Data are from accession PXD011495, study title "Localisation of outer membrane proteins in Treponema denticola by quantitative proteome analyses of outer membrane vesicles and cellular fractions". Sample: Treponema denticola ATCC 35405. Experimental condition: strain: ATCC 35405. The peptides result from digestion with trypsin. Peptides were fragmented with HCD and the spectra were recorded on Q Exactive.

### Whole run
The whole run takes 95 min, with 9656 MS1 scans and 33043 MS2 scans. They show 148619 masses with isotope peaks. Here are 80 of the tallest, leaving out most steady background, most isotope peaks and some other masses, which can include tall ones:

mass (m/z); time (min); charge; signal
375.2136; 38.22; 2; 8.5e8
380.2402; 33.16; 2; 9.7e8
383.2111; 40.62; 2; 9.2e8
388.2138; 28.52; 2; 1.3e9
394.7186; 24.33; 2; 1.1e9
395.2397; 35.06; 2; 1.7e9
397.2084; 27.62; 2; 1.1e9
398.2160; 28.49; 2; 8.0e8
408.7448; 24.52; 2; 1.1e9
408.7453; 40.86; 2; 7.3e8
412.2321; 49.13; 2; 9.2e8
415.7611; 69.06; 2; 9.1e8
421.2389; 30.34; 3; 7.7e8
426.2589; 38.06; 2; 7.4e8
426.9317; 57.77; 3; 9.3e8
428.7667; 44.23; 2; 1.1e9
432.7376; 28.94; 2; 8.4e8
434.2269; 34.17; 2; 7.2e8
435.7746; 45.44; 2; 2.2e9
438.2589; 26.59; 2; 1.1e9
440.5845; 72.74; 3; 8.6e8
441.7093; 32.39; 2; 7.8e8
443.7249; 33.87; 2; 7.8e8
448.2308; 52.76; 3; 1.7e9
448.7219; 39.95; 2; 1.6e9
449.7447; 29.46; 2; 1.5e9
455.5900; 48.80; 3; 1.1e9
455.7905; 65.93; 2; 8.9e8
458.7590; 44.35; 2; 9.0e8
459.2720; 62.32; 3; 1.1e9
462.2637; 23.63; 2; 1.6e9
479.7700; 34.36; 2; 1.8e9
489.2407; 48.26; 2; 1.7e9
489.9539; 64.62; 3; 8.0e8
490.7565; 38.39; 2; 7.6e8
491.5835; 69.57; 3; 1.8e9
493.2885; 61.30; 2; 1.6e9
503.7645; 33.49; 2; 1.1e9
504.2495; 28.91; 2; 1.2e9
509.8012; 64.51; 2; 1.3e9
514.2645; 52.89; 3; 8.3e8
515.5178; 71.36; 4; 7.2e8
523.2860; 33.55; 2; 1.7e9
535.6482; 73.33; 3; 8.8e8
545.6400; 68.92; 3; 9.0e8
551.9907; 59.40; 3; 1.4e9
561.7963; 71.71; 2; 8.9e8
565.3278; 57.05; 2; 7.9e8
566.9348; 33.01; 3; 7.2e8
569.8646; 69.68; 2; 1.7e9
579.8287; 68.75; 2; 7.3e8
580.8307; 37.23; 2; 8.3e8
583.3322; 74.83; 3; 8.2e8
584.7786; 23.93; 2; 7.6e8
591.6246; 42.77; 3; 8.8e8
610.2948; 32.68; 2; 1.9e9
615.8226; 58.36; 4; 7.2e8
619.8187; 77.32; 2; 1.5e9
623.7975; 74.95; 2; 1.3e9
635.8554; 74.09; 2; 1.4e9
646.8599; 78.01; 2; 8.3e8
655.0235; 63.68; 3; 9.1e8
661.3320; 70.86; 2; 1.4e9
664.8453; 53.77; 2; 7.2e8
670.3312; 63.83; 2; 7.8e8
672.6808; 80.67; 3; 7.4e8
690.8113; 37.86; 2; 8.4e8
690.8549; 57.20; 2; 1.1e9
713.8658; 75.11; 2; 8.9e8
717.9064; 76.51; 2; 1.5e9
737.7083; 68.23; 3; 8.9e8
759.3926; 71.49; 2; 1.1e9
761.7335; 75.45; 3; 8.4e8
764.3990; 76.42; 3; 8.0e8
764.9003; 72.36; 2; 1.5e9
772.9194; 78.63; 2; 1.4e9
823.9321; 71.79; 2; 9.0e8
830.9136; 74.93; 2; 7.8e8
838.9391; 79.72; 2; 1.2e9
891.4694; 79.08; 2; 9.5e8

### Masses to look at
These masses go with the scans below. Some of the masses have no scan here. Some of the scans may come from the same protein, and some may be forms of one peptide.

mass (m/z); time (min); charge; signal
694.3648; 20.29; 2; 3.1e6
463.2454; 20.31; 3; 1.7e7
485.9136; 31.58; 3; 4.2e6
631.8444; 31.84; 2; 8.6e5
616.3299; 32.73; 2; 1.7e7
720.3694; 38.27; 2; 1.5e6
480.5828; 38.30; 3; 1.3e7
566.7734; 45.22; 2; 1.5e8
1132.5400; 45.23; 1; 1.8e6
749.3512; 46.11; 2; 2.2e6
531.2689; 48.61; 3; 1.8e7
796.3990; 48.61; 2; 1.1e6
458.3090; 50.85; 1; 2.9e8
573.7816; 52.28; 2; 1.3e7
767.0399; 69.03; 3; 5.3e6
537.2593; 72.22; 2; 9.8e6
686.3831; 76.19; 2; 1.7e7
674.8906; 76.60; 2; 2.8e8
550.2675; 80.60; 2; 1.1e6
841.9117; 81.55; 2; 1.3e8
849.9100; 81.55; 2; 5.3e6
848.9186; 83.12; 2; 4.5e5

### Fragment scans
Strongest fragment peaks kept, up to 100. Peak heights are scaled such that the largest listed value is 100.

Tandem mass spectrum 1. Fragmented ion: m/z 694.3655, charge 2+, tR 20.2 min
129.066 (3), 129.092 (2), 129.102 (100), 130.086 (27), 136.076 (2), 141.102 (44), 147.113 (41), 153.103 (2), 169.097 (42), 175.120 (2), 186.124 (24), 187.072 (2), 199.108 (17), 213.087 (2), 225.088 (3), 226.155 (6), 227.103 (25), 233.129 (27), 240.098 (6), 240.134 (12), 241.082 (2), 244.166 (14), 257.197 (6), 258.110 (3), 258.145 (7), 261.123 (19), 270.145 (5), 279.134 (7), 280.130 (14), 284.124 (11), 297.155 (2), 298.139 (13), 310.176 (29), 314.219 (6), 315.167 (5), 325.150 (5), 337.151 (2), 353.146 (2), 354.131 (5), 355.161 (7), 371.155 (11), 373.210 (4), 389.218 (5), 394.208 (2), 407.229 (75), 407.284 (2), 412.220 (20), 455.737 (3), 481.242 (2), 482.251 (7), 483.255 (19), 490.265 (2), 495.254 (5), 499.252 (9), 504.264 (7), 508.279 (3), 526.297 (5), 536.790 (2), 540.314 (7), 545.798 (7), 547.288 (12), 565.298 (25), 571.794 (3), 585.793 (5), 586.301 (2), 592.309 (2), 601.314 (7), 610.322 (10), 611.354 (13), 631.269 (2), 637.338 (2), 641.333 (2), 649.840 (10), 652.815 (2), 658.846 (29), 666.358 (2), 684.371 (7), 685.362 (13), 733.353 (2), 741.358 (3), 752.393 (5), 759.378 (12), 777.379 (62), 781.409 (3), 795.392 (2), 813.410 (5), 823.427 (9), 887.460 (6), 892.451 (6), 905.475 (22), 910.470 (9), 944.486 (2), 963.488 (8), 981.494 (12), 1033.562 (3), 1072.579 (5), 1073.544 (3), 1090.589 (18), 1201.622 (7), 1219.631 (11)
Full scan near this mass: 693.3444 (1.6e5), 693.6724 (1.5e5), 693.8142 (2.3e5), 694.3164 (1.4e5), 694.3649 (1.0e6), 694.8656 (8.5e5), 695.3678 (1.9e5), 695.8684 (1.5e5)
Potential peptides:
* APEGKKPDGTPYK 0.99
From: Chemotaxis protein CheY (cheY, F7IVK6)
Ion assignments:
y_1-H2O 129.10
y_1-NH3 130.09
imm(Y) 136.08
a_2 141.10
y_1 147.11
b_2 169.10
internal-GK 186.12
internal-EG 187.07
internal-TP 199.11
internal-PD 213.09
internal-KP 226.16
internal-PE 227.10
internal-PY-CO 233.13
internal-KK 257.20
internal-PY 261.12
a_3 270.15
b_3-H2O 280.13
internal-PEG 284.12
internal-EGK-H2O 297.16
b_3 298.14
y_2 310.18
internal-GKK 314.22
internal-EGK 315.17
b_4-H2O 337.15
b_4 355.16
internal-PDGT 371.16
y_3-H2O 389.22
y_3 407.23
b_8 2+ 412.22
b_10-H2O 2+ 482.25
b_5 483.26
y_4-H2O 490.27
y_4 508.28
y_10-H2O 2+ 536.79
internal-PEGKK 540.31
y_10 2+ 545.80
y_5-H2O 547.29
y_5 565.30
y_11-H2O 2+ 601.31
y_11 2+ 610.32
b_6 611.35
internal-PDGTPY 631.27
y_12-H2O 2+ 649.84
y_12 2+ 658.85
p-H2O 2+ 685.36
y_7 777.38
b_8 823.43
y_8-H2O 887.46
y_8 905.48
b_10-H2O 963.49
b_10 981.49
y_9 1033.56
y_10-H2O 1072.58
y_10 1090.59
y_11-H2O 1201.62
y_11 1219.63

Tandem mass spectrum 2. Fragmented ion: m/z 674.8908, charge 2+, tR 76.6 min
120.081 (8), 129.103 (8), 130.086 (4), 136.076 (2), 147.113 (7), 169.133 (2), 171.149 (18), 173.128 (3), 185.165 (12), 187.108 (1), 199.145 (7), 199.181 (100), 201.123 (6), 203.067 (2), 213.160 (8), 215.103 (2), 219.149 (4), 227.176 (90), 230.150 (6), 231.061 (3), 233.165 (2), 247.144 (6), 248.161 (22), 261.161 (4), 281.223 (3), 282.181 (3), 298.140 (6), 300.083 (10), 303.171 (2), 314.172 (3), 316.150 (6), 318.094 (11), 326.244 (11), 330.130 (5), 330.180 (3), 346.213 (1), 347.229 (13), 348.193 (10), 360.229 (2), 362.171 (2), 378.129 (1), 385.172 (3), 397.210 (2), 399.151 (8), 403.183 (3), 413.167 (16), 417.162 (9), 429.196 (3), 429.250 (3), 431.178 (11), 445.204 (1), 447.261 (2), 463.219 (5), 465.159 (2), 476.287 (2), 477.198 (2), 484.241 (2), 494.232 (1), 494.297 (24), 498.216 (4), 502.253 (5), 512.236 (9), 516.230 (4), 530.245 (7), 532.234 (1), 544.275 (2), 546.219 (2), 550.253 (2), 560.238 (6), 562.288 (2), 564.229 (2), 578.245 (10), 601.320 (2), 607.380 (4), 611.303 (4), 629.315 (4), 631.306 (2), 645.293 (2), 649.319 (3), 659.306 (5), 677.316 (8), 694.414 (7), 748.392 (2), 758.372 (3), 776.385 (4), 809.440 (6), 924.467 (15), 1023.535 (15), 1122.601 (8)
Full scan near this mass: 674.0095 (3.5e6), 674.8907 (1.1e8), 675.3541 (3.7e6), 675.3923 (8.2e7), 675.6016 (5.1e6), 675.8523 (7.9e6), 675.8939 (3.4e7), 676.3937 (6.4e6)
Potential peptides:
* ILVVDDSIFVTK 0.99
From: Chemotaxis protein CheY (cheY, F7IVK6)
Ion assignments:
imm(F) 120.08
y_1-H2O 129.10
y_1-NH3 130.09
y_1 147.11
internal-VV-CO 171.15
internal-SI-CO 173.13
internal-LV-CO 185.17
internal-VD-CO 187.11
internal-VV 199.15
a_2 199.18
internal-SI 201.12
internal-DS 203.07
internal-LV 213.16
internal-VD 215.10
internal-FV-CO 219.15
b_2 227.18
y_2-H2O 230.15
internal-DD 231.06
internal-IF-CO 233.17
internal-FV 247.14
y_2 248.16
internal-IF 261.16
internal-DSI-H2O 298.14
internal-DDS-H2O 300.08
internal-VVD 314.17
internal-DSI 316.15
internal-DDS 318.09
b_3 326.24
internal-VDD 330.13
internal-SIF-H2O 330.18
y_3 347.23
internal-SIF 348.19
internal-IFV 360.23
internal-VDDS 417.16
internal-VVDD 429.20
internal-DDSI 431.18
internal-SIFV 447.26
internal-DSIF 463.22
y_4-H2O 476.29
y_4 494.30
y_5 607.38
y_6 694.41
y_7 809.44
y_8 924.47
y_9 1023.54
y_10 1122.60

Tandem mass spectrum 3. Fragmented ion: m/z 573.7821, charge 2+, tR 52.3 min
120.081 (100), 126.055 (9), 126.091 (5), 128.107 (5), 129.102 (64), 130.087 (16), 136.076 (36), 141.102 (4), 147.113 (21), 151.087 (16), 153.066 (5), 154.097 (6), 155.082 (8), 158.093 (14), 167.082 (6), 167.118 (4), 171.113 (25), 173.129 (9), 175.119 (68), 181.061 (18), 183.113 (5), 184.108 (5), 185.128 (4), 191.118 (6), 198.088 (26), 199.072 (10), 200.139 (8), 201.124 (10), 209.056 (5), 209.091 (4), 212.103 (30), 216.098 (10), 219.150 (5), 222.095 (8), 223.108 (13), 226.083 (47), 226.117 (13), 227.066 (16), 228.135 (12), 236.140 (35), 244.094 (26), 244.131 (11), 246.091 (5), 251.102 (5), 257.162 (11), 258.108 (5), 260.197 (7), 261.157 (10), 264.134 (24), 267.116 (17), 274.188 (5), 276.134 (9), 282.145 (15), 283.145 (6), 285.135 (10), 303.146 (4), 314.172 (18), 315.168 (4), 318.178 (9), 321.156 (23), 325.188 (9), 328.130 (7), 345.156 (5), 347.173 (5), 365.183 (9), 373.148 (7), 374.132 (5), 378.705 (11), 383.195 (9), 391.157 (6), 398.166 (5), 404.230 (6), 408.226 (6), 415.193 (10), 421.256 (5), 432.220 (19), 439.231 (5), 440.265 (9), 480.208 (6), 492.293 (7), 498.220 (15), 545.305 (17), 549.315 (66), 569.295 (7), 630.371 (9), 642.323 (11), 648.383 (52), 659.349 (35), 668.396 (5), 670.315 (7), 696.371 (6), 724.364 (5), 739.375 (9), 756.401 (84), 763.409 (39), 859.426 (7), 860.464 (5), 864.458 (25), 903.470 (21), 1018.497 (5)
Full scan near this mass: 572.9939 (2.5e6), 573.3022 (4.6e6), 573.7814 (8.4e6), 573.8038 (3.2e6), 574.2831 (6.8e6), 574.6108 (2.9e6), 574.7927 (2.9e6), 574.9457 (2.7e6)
Potential peptides:
* QDFPNINE(me)R 0.90
From: Chemotaxis protein CheY (cheY, F7IVK6)
Ion assignments:
imm(F) 120.08
y_1-NH3 158.09
y_1 175.12
a_2 216.10
b_2-H2O 226.08
b_2-NH3 227.07
b_2 244.09
y_2 318.18
internal-PNI 325.19
b_3-H2O 373.15
b_3-NH3 374.13
y_6 2+ 378.71
b_3 391.16
y_3-NH3 415.19
y_3 432.22
internal-PNIN 439.23
y_4 545.31
y_5-NH3 642.32
y_5 659.35
y_6-NH3 739.38
y_6 756.40
y_7 903.47
y_8 1018.50

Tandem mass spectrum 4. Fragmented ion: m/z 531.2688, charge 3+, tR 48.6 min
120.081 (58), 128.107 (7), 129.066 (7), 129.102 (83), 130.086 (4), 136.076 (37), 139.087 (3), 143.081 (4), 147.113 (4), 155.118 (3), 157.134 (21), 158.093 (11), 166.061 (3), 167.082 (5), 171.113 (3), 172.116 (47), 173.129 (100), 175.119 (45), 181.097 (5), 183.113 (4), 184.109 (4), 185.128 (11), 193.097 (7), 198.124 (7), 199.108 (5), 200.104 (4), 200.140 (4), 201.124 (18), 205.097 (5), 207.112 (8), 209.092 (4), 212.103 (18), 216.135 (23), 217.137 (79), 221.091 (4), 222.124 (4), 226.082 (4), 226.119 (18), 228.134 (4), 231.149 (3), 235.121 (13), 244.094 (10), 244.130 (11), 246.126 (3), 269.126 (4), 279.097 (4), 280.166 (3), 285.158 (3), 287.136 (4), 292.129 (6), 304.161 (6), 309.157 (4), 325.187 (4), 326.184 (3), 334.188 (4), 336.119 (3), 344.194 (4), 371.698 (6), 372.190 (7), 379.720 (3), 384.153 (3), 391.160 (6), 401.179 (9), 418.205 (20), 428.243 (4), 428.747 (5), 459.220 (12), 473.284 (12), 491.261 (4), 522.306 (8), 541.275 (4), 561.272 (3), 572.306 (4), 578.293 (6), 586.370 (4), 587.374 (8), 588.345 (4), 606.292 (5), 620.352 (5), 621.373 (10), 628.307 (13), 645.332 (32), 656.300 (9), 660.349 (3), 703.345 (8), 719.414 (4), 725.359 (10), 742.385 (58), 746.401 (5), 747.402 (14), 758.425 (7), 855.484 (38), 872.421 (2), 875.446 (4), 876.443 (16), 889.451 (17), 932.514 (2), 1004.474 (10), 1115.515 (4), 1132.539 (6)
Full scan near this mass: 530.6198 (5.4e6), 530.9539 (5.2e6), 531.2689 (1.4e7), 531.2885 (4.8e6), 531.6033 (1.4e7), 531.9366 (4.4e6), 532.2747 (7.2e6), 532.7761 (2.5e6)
Potential peptides:
* MISKQDFPNINER 0.99
From: Chemotaxis protein CheY (cheY, F7IVK6)
Ion assignments:
imm(F) 120.08
y_1-NH3 158.09
y_1 175.12
a_2 217.14
y_2-NH3 287.14
y_2 304.16
internal-PNI 325.19
internal-SKQ-H2O 326.18
internal-SKQ 344.19
y_6 2+ 371.70
internal-KQD 372.19
internal-QDF 391.16
y_3-NH3 401.18
y_3 418.21
internal-SKQD 459.22
y_5-NH3 628.31
y_5 645.33
b_6 703.35
y_6-NH3 725.36
y_6 742.39
y_7-NH3 872.42
y_7 889.45
y_8 1004.47
y_9-NH3 1115.52
y_9 1132.54

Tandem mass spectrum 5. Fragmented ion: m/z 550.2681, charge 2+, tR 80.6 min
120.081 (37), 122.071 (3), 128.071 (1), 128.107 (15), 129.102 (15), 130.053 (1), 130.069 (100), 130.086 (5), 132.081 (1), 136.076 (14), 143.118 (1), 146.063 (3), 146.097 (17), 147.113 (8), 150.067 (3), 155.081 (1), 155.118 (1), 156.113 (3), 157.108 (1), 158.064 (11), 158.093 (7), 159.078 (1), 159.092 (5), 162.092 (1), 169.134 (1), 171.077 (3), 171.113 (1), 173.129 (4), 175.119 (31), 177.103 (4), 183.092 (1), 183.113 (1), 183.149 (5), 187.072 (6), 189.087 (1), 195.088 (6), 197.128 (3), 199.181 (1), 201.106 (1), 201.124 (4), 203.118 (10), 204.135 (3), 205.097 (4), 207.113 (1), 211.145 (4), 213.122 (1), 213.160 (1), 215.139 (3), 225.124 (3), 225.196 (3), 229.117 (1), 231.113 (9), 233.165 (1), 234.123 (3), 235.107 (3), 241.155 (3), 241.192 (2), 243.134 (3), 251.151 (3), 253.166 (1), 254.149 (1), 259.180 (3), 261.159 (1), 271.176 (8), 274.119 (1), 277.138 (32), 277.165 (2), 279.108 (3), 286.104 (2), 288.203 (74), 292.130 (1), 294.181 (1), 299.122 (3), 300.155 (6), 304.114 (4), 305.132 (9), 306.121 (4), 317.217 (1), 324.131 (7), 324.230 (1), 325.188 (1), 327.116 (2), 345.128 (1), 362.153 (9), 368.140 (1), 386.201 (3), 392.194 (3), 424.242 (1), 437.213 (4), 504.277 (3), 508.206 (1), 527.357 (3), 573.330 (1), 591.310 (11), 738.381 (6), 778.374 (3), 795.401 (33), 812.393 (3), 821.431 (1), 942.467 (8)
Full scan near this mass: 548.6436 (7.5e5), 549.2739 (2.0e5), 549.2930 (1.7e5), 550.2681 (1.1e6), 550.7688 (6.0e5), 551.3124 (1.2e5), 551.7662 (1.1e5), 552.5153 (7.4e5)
Potential peptides:
* (+26)-MFGFSTDLR 0.90
From: Elongation factor G 1 (fusA1, Q73R08)
Ion assignments:
imm(F) 120.08
a_1 130.07
y_1-H2O 157.11
b_1 158.06
y_1-NH3 158.09
internal-ST-H2O 171.08
y_1 175.12
internal-FG-CO 177.10
internal-ST 189.09
internal-DL-CO 201.12
internal-FG 205.10
internal-FS-CO 207.11
internal-DL 229.12
internal-FS 235.11
y_2-NH3 271.18
internal-GFS-H2O 274.12
a_2 277.14
internal-STD-H2O 286.10
y_2 288.20
internal-GFS 292.13
internal-STD 304.11
b_2 305.13
b_3 362.15
y_3-NH3 386.20
y_4 504.28
y_5 591.31
y_6 738.38
y_7-NH3 778.37
y_7 795.40
y_8 942.47

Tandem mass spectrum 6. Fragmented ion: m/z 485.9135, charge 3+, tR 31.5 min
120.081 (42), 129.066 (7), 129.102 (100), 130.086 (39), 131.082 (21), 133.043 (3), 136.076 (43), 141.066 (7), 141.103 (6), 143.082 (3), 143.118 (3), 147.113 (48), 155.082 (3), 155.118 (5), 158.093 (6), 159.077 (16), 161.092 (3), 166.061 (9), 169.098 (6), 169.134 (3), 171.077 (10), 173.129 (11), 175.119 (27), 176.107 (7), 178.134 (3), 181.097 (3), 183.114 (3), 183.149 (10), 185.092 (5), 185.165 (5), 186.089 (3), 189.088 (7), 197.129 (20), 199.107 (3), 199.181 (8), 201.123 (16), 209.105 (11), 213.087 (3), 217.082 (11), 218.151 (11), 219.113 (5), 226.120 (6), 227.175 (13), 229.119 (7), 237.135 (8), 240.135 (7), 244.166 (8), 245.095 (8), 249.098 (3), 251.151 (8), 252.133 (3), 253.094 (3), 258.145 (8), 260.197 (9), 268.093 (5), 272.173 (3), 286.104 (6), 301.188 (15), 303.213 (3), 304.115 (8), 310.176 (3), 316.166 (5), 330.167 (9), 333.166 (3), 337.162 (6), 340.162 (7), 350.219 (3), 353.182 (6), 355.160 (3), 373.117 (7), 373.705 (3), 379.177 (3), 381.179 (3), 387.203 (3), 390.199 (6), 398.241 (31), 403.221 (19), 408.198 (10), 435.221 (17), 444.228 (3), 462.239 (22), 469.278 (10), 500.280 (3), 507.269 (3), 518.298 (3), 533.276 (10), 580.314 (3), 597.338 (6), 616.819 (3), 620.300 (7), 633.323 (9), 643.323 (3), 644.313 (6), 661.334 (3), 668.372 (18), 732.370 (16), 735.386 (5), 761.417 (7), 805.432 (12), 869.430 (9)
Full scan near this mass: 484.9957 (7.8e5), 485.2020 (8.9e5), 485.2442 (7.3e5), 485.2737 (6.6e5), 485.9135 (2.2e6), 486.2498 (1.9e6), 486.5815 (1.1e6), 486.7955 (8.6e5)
Potential peptides:
* ASTDIVHAQAPM(ox)AK 0.99
From: Elongation factor G 1 (fusA1, Q73R08)
Ion assignments:
y_1-H2O 129.10
y_1-NH3 130.09
a_2 131.08
b_2-H2O 141.07
y_1 147.11
b_2 159.08
y_2-NH3 201.12
y_2 218.15
internal-STD-H2O 286.10
y_3-CH4SO 301.19
internal-STD 304.12
internal-TDI 330.17
internal-HAQ 337.16
internal-IVH 350.22
y_4-CH4SO 398.24
y_8-CH4SO 2+ 403.22
internal-HAQA 408.20
y_8 2+ 435.22
y_4-H2O 444.23
y_4 462.24
y_5-CH4SO 469.28
y_5 533.28
y_6-CH4SO 597.34
y_6-NH3 644.31
y_6 661.33
y_7-CH4SO 668.37
y_7 732.37
y_8-CH4SO 805.43
y_8 869.43

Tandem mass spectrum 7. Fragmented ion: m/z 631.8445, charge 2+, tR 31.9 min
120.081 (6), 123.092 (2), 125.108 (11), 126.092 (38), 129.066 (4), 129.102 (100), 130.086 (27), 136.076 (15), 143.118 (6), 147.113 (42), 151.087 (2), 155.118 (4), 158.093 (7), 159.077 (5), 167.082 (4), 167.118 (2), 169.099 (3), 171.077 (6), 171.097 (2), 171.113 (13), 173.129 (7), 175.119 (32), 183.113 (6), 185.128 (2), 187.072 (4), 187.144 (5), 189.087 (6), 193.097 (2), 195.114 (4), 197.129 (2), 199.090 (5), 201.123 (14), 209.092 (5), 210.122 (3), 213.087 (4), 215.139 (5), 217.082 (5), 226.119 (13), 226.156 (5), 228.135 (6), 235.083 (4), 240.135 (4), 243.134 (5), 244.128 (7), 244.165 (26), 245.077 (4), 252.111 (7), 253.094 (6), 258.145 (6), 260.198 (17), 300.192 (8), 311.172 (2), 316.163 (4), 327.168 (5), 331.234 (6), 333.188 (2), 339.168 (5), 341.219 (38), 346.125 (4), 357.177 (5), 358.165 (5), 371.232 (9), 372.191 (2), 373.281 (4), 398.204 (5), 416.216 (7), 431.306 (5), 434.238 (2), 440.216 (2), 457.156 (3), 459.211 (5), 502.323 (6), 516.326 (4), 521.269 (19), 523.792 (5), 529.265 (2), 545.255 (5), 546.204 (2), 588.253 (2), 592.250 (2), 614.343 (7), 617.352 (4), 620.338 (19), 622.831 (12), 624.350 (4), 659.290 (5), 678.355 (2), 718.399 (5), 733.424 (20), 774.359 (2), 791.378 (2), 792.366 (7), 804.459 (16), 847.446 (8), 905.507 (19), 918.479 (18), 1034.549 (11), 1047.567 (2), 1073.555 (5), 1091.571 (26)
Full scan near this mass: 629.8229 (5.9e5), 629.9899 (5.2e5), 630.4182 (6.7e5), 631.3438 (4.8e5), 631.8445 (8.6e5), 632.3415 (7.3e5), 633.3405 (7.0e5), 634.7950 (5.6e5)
Potential peptides: no confident match

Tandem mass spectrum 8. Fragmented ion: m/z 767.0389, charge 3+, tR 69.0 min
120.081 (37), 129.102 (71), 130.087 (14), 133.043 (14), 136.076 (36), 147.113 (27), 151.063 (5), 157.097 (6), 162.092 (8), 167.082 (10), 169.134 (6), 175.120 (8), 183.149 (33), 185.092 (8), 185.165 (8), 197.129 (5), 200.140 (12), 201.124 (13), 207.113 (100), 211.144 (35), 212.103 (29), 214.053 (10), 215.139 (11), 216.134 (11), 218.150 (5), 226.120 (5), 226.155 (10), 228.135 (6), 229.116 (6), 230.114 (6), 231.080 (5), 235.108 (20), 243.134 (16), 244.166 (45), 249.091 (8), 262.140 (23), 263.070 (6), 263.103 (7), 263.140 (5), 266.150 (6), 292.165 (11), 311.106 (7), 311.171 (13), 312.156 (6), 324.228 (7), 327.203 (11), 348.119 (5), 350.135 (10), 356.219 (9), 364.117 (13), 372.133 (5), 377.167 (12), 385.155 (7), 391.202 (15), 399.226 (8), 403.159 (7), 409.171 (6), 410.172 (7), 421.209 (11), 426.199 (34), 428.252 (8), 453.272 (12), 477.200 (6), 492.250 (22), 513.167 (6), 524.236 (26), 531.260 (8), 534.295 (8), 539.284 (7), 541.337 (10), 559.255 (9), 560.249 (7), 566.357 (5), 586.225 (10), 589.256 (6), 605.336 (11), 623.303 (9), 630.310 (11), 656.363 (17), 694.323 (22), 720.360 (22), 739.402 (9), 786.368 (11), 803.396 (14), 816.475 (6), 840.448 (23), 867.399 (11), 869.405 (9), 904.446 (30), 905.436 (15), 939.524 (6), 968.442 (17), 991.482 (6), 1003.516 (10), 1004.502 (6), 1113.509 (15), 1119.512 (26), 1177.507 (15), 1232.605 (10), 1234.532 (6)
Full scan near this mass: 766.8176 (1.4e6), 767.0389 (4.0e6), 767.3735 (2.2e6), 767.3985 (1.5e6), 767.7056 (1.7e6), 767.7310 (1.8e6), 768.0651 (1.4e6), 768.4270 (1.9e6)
Potential peptides:
* YKELC(cam)PNVDLVTM(ox)DITM(ox)PK 0.99
From: Chemotaxis protein CheY (cheY, F7IVK6)
Ion assignments:
y_1-H2O 129.10
y_1-NH3 130.09
imm(C(cam)) 133.04
imm(Y) 136.08
y_1 147.11
y_2-H2O 226.16
y_2 244.17
b_2 292.17
internal-PNV 311.17
y_3-CH4SO 327.20
internal-TM(ox)D 364.12
internal-C(cam)PN 372.13
y_3 391.20
b_3 421.21
internal-PNVD 426.20
y_4-CH4SO 428.25
internal-TM(ox)DI 477.20
y_4 492.25
internal-KELC(cam) 531.26
b_4 534.30
internal-PNVDL 539.28
y_5-CH4SO 541.34
y_5 605.34
y_6-CH4SO 656.36
b_5 694.32
y_6 720.36
y_14 2+ 803.40
y_7 867.40
b_15 2+ 904.45
b_7 905.44
y_8 968.44
y_9-CH4SO 1003.52
b_8 1004.50
b_9 1119.51
b_10 1232.61

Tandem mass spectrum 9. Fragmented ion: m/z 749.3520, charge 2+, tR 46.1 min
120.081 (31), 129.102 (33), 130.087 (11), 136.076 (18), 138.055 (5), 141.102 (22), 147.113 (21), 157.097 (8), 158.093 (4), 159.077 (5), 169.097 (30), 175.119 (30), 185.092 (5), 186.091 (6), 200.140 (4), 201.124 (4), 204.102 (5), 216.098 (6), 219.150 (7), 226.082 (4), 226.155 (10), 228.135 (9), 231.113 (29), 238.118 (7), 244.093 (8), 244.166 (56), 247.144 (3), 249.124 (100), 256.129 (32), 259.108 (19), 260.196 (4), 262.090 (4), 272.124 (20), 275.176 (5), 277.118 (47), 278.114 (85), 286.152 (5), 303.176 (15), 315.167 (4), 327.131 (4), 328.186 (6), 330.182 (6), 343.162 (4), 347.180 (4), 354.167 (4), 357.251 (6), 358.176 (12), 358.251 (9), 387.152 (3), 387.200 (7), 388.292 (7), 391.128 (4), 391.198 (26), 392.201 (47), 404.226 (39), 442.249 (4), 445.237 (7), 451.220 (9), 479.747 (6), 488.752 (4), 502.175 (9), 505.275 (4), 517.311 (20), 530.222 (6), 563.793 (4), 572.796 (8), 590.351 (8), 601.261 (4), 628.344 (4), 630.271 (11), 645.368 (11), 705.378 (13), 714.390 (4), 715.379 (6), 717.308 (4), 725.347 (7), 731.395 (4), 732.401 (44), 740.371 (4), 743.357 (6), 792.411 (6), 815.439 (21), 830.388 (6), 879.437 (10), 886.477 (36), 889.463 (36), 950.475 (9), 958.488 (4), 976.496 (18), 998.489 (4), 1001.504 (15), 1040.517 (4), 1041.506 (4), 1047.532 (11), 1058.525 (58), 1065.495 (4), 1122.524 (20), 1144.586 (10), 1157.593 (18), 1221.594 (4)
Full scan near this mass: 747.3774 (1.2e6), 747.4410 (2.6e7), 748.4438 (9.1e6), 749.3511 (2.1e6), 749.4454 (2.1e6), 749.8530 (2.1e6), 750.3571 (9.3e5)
Potential peptides:
* EFVGDAM(ox)SQITQR 0.99
From: Elongation factor G 1 (fusA1, Q73R08)
Ion assignments:
imm(F) 120.08
y_1-NH3 158.09
y_1 175.12
internal-GDA 244.09
a_2 249.12
b_2-H2O 259.11
internal-VGD 272.12
b_2 277.12
y_2-NH3 286.15
y_2 303.18
internal-VGDA 343.16
b_3-H2O 358.18
y_3-NH3 387.20
internal-GDAM(ox) 391.13
y_3 404.23
y_4 517.31
b_5-H2O 530.22
b_6-H2O 601.26
y_5-NH3 628.34
y_5 645.37
y_6-H2O 714.39
y_6-NH3 715.38
y_6 732.40
y_7-CH4SO 815.44
y_7 879.44
y_8-CH4SO 886.48
y_8 950.48
y_9-CH4SO 1001.50
y_10-CH4SO 1058.53
y_9 1065.50
y_10 1122.52
y_11-CH4SO 1157.59
y_11 1221.59

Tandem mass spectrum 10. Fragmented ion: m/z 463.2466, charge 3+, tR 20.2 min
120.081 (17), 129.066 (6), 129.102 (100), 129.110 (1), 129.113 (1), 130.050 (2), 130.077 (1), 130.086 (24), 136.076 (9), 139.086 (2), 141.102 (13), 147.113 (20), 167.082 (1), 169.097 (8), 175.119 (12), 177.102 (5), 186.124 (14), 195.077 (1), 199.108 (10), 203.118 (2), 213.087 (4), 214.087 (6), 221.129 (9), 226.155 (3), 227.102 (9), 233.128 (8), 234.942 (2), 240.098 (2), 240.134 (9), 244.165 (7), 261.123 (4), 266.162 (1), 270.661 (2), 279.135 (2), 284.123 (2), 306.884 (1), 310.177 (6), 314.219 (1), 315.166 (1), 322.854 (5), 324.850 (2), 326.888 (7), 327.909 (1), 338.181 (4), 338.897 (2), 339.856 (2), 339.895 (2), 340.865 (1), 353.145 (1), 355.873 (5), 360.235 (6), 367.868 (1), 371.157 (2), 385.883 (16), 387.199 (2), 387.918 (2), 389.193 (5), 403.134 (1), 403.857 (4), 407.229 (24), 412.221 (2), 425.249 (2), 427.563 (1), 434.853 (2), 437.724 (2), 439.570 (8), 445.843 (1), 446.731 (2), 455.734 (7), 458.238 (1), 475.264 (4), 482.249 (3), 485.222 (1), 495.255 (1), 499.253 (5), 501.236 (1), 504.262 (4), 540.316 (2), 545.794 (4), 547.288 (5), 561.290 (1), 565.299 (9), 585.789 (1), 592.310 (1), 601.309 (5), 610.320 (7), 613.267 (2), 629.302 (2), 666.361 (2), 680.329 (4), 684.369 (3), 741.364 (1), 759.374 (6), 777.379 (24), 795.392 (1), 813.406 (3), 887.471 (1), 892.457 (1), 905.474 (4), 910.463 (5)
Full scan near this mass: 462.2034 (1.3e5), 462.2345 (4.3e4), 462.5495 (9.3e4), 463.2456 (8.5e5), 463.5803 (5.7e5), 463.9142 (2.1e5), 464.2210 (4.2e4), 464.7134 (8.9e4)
Same neutral mass as scan 1, at another charge and at about the same time. The peaks in common include that scan's y_1, y_2, y_3, y_5, y_7, y_8, y_10 2+ and y_11 2+.
Potential peptides:
* APEGKKPDGTPYK 0.99
From: Chemotaxis protein CheY (cheY, F7IVK6)
Ion assignments:
y_1-H2O 129.10
y_1-NH3 130.09
imm(Y) 136.08
a_2 141.10
y_1 147.11
b_2 169.10
b_5-H2O 2+ 233.13
internal-PEG 284.12
y_2 310.18
internal-GKK 314.22
internal-EGK 315.17
internal-PDGT 371.16
y_7 2+ 389.19
y_3 407.23
b_8 2+ 412.22
y_12 3+ 439.57
b_10-H2O 2+ 482.25
internal-PEGKK 540.32
y_10 2+ 545.79
y_5-H2O 547.29
y_5 565.30
y_11-H2O 2+ 601.31
y_11 2+ 610.32
y_6 680.33
y_7-H2O 759.37
y_7 777.38
y_8-H2O 887.47
y_8 905.47

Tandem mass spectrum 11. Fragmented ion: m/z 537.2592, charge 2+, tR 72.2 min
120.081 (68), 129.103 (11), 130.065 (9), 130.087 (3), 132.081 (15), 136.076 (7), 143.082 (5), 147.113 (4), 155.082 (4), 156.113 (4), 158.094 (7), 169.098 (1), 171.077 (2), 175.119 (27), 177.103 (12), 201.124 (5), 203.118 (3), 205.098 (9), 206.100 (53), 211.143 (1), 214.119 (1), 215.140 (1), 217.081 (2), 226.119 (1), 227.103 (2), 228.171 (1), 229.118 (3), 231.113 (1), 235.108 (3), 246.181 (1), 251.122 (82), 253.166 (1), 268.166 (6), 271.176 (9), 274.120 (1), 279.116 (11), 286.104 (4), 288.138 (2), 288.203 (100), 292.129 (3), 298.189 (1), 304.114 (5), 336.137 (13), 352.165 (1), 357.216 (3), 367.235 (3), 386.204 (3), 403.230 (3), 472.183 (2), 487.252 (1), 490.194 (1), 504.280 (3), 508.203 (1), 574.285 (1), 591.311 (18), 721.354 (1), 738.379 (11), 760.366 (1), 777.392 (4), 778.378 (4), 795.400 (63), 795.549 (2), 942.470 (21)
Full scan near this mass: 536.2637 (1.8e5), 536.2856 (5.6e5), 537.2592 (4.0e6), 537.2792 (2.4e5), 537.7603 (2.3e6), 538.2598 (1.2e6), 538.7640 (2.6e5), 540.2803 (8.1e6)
Against scan 5, the neutral mass is about 26.02 Da lighter. Shared peaks include scan 5's y_1, y_2, y_4, y_5, y_6, y_7 and y_8. Shifted by that mass: scan 5's b_2 to 279.12, b_3 to 336.14.
Potential peptides:
* MFGFSTDLR 0.99
From: Elongation factor G 1 (fusA1, Q73R08)
Ion assignments:
imm(F) 120.08
y_1-NH3 158.09
y_1 175.12
internal-FG-CO 177.10
internal-DL-CO 201.12
internal-FG 205.10
internal-TD 217.08
internal-DL 229.12
internal-FS 235.11
a_2 251.12
y_2-NH3 271.18
internal-GFS-H2O 274.12
b_2 279.12
internal-STD-H2O 286.10
y_2 288.20
internal-GFS 292.13
internal-STD 304.11
b_3 336.14
internal-FGF 352.17
y_3-NH3 386.20
y_3 403.23
y_4-NH3 487.25
y_4 504.28
y_5-NH3 574.29
y_5 591.31
y_6-NH3 721.35
y_6 738.38
y_7-H2O 777.39
y_7-NH3 778.38
y_7 795.40
y_8 942.47

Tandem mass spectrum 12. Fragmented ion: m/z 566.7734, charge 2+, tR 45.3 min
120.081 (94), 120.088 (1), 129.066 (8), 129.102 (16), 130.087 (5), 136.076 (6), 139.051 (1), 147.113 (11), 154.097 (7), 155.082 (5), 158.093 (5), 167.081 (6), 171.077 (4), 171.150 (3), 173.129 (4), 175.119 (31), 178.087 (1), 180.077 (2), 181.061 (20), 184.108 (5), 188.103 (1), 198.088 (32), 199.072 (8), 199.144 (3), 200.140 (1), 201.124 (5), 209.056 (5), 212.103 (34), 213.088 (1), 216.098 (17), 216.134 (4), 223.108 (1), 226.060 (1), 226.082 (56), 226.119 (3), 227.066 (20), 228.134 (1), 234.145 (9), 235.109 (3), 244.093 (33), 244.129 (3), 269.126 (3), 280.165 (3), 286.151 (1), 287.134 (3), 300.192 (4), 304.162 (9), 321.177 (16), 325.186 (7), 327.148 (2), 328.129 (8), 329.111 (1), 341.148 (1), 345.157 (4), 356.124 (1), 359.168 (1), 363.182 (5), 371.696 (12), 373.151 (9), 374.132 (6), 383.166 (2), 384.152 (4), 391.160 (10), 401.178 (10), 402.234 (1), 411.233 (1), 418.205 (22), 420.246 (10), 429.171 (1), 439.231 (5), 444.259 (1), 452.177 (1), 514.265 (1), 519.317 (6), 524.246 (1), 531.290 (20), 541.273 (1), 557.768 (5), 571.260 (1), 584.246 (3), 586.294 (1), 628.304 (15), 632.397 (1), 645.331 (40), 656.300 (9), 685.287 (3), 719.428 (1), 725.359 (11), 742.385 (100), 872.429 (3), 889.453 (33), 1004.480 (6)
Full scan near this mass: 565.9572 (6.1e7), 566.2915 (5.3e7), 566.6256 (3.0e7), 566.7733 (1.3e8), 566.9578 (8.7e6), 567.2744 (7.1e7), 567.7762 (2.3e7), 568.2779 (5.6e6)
Relative to scan 3, the neutral mass is about 14.02 Da lighter. Shared peaks include that scan's b_2, b_3 and y_1. Moved by the same mass: that scan's y_2 to 304.16, y_3 to 418.21, y_4 to 531.29, y_5 to 645.33, y_6 to 742.39.
Potential peptides:
* QDFPNINER 0.99
From: Chemotaxis protein CheY (cheY, F7IVK6)
Ion assignments:
imm(F) 120.08
y_1-NH3 158.09
y_1 175.12
internal-PN-CO 184.11
internal-NI-CO 200.14
internal-PN 212.10
a_2 216.10
b_2-H2O 226.08
b_2-NH3 227.07
internal-NI 228.13
b_2 244.09
y_2-H2O 286.15
y_2-NH3 287.13
y_2 304.16
internal-PNI 325.19
y_6-NH3 2+ 363.18
y_6 2+ 371.70
b_3-H2O 373.15
b_3-NH3 374.13
b_3 391.16
y_3-NH3 401.18
y_3 418.21
internal-PNIN 439.23
y_4-NH3 514.27
y_4 531.29
p-H2O 2+ 557.77
b_5-H2O 584.25
y_5-NH3 628.30
y_5 645.33
y_6-NH3 725.36
y_6 742.39
y_7-NH3 872.43
y_7 889.45
y_8 1004.48

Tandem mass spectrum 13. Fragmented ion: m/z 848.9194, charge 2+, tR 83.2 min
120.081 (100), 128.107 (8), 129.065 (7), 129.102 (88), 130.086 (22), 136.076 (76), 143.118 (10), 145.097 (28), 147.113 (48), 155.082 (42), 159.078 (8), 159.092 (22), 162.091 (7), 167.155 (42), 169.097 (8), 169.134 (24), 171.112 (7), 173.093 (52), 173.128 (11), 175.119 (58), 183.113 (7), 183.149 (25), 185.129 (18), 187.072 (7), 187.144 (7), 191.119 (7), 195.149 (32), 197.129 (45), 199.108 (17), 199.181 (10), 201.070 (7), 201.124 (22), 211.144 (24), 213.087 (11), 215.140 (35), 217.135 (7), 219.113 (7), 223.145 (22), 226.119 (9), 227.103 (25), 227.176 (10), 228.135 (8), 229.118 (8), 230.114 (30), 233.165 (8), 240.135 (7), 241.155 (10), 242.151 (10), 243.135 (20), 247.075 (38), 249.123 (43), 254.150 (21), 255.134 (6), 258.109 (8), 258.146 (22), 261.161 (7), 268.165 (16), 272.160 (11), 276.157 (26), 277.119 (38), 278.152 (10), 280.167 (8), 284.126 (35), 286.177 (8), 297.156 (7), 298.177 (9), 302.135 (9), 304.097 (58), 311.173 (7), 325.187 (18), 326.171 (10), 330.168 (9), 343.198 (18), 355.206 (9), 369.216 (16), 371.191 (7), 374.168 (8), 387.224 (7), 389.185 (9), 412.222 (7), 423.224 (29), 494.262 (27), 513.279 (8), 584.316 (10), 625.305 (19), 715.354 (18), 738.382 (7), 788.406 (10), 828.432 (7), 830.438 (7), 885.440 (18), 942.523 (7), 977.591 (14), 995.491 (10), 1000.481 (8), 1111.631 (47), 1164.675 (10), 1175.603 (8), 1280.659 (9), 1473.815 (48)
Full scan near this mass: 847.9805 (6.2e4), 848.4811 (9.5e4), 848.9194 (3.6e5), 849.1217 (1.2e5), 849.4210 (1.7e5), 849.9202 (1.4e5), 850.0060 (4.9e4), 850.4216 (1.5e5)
Potential peptides: no peptide assigned

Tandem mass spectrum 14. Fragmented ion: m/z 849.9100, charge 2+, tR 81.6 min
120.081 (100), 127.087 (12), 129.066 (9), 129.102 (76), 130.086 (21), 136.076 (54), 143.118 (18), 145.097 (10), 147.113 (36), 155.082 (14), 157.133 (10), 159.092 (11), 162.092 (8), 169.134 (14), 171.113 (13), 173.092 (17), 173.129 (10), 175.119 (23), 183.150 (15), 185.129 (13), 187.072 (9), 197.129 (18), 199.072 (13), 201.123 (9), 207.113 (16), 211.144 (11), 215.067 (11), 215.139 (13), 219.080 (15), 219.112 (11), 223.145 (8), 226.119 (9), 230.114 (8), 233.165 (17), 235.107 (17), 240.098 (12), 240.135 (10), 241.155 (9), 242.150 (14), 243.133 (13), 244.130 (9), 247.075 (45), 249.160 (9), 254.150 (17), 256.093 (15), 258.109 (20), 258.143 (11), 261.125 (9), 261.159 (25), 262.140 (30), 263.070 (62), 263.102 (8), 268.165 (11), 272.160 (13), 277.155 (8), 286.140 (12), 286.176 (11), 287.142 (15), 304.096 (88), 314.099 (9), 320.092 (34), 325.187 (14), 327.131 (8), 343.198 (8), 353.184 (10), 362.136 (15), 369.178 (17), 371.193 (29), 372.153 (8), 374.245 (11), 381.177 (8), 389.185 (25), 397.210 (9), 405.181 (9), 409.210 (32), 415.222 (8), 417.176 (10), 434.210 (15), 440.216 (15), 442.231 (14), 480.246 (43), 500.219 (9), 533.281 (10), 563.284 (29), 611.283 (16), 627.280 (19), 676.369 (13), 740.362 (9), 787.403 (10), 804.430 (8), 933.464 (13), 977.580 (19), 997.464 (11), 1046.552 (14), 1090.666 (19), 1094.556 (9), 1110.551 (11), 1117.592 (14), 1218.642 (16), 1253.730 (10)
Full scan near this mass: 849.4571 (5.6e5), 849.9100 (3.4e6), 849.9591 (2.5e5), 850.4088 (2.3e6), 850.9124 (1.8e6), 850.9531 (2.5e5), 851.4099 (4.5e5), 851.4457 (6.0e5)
Potential peptides:
* MDGLTALEQIM(ox)AFDK 0.99
From: Chemotaxis protein CheY (cheY, F7IVK6)
Ion assignments:
imm(F) 120.08
y_1-H2O 129.10
y_1-NH3 130.09
y_1 147.11
a_2 219.08
y_2-H2O 244.13
b_2 247.08
internal-GLT-H2O 254.15
y_2 262.14
internal-LTA-H2O 268.17
internal-GLT 272.16
internal-DGL 286.14
internal-LTA 286.18
b_3 304.10
internal-GLTA 343.20
internal-LEQ-H2O 353.18
internal-LEQ 371.19
a_4 389.19
y_3 409.21
b_4 417.18
internal-ALEQ 442.23
y_4 480.25
b_5-H2O 500.22
y_5-CH4SO 563.28
y_5 627.28
y_6-CH4SO 676.37
y_6 740.36
y_7-CH4SO 804.43
y_8-CH4SO 933.46
y_8 997.46
y_9-CH4SO 1046.55
y_9 1110.55
y_10-CH4SO 1117.59
y_11-CH4SO 1218.64

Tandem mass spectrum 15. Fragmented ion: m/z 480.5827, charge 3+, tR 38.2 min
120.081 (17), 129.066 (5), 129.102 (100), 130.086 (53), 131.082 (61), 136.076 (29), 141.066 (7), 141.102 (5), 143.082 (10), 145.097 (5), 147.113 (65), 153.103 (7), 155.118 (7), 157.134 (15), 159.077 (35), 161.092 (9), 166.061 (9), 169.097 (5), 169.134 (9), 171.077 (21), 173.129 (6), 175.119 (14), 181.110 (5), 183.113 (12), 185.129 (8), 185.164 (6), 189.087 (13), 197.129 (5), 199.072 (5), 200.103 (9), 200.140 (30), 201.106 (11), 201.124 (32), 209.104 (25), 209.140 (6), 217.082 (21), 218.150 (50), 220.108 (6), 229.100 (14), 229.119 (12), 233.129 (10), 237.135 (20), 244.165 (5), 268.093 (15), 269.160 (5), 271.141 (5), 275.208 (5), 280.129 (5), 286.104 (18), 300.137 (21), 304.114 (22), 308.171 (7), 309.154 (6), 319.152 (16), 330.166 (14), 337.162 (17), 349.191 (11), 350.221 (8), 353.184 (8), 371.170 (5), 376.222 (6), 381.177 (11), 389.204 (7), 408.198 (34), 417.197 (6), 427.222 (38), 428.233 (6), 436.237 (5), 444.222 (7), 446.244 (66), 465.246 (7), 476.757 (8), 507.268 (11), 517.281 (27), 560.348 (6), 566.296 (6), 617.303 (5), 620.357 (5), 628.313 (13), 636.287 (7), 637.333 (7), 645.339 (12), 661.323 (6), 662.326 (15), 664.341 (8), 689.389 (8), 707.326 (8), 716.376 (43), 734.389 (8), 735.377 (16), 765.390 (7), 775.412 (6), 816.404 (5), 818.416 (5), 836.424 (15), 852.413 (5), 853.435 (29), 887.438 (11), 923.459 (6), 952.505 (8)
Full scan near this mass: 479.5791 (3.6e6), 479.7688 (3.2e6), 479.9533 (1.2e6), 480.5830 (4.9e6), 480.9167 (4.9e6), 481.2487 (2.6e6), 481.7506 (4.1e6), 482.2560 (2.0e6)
Relative to scan 6, this peptide measures about 15.99 Da lighter. Recurring here: scan 6's b_2, y_1 and y_2. Moved by the same mass: scan 6's y_4 to 446.24, y_5 to 517.28, y_6 to 645.34, y_7 to 716.38, y_8 to 853.44.
Potential peptides:
* ASTDIVHAQAPMAK 0.99
From: Elongation factor G 1 (fusA1, Q73R08)
Ion assignments:
y_1-H2O 129.10
y_1-NH3 130.09
a_2 131.08
b_2-H2O 141.07
y_1 147.11
b_2 159.08
y_2-H2O 200.14
y_2-NH3 201.12
y_2 218.15
internal-AQA 271.14
internal-STD-H2O 286.10
internal-APM 300.14
internal-STD 304.11
internal-VHA 308.17
internal-TDI 330.17
internal-HAQ 337.16
y_3 349.19
internal-IVH 350.22
internal-HAQA 408.20
internal-STDI 417.20
y_8 2+ 427.22
y_4-H2O 428.23
y_4 446.24
internal-DIVH 465.25
y_9 2+ 476.76
y_5 517.28
y_6-NH3 628.31
y_6 645.34
y_7 716.38
y_8 853.44
b_9 923.46
y_9 952.51

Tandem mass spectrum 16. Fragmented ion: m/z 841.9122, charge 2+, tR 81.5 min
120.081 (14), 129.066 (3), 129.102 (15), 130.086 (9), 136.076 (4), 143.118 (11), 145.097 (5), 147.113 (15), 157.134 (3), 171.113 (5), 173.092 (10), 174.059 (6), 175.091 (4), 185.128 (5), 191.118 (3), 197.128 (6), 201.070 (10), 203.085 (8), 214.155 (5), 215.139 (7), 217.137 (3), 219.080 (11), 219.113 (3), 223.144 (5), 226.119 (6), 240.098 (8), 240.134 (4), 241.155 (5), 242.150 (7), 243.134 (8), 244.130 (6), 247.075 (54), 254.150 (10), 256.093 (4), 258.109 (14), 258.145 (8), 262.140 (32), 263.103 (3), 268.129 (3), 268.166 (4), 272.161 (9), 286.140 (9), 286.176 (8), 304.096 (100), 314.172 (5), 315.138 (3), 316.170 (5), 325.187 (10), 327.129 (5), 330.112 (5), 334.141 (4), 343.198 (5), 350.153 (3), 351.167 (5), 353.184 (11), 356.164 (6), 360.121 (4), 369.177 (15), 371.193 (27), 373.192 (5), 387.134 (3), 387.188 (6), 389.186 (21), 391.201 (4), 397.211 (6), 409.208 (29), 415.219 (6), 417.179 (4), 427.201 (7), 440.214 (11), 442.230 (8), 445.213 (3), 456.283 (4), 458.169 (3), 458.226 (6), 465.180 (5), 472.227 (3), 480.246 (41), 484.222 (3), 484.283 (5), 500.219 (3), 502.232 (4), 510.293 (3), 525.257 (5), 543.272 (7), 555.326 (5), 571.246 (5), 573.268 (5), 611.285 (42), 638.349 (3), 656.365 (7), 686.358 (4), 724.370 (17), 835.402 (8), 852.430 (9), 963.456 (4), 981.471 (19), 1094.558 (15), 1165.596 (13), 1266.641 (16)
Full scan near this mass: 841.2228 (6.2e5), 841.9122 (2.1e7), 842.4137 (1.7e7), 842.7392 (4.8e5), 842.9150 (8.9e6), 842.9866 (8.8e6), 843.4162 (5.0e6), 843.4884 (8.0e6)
Relative to scan 14, this peptide measures about 16.00 Da lighter. Shared peaks include that scan's b_2, b_3, b_4, y_1, y_2, y_3 and y_4. Shifted by that mass: that scan's y_5 to 611.29, y_6 to 724.37, y_8 to 981.47, y_9 to 1094.56.
Potential peptides:
* MDGLTALEQIMAFDK 0.99
From: Chemotaxis protein CheY (cheY, F7IVK6)
Ion assignments:
imm(F) 120.08
y_1-H2O 129.10
y_1-NH3 130.09
internal-GL-CO 143.12
internal-TA-CO 145.10
y_1 147.11
internal-AL-CO 157.13
internal-GL 171.11
internal-TA 173.09
internal-MA-CO 175.09
internal-AL 185.13
internal-AF-CO 191.12
internal-LT-H2O 197.13
internal-MA 203.09
internal-QI-CO 214.16
internal-LT 215.14
a_2 219.08
internal-AF 219.11
internal-EQ-H2O 240.10
internal-QI 242.15
internal-LE 243.13
y_2-H2O 244.13
b_2 247.08
internal-GLT-H2O 254.15
internal-EQ 258.11
y_2 262.14
internal-FD 263.10
internal-LTA-H2O 268.17
internal-GLT 272.16
internal-DGL 286.14
internal-LTA 286.18
b_3 304.10
internal-ALE 314.17
internal-IMA 316.17
internal-AFD 334.14
internal-GLTA 343.20
internal-MAF 350.15
internal-LEQ-H2O 353.18
internal-LEQ 371.19
internal-QIM 373.19
internal-DGLT 387.19
a_4 389.19
y_3-H2O 391.20
y_3 409.21
internal-TALE 415.22
b_4 417.18
internal-ALEQ 442.23
internal-MAFD 465.18
y_4 480.25
b_5-H2O 500.22
internal-EQIM 502.23
y_5 611.29
y_6 724.37
y_7-NH3 835.40
y_7 852.43
y_8-H2O 963.46
y_8 981.47
y_9 1094.56
y_10 1165.60
y_11 1266.64

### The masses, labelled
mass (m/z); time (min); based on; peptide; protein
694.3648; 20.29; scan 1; APEGKKPDGTPYK; cheY
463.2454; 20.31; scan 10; APEGKKPDGTPYK; cheY
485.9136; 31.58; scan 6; ASTDIVHAQAPM(ox)AK; fusA1
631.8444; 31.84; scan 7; not assigned; -
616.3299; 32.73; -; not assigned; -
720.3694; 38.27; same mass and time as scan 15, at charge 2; ASTDIVHAQAPMAK; fusA1
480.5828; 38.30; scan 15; ASTDIVHAQAPMAK; fusA1
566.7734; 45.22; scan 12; QDFPNINER; cheY
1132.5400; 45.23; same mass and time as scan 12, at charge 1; QDFPNINER; cheY
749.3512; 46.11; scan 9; EFVGDAM(ox)SQITQR; fusA1
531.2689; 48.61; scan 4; MISKQDFPNINER; cheY
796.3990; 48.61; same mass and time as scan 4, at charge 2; MISKQDFPNINER; cheY
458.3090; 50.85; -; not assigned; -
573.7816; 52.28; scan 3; QDFPNINE(me)R; cheY
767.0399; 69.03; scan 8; YKELC(cam)PNVDLVTM(ox)DITM(ox)PK; cheY
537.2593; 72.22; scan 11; MFGFSTDLR; fusA1
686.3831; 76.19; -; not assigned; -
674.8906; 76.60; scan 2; ILVVDDSIFVTK; cheY
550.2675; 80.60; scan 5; (+26)-MFGFSTDLR; fusA1
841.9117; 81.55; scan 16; MDGLTALEQIMAFDK; cheY
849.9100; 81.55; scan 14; MDGLTALEQIM(ox)AFDK; cheY
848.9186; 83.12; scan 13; not assigned; -

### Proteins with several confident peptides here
- Scans 1, 2, 3, 4, 8, 10, 12, 14 and 16: 6 peptides of Chemotaxis protein CheY (cheY, F7IVK6). These scans cover residues 1-38 and 65-98 of its 146 residues.
- Scans 5, 6, 9, 11 and 15: 3 peptides of Elongation factor G 1 (fusA1, Q73R08). These scans cover residues 618-630 and 641-663 of its 683 residues.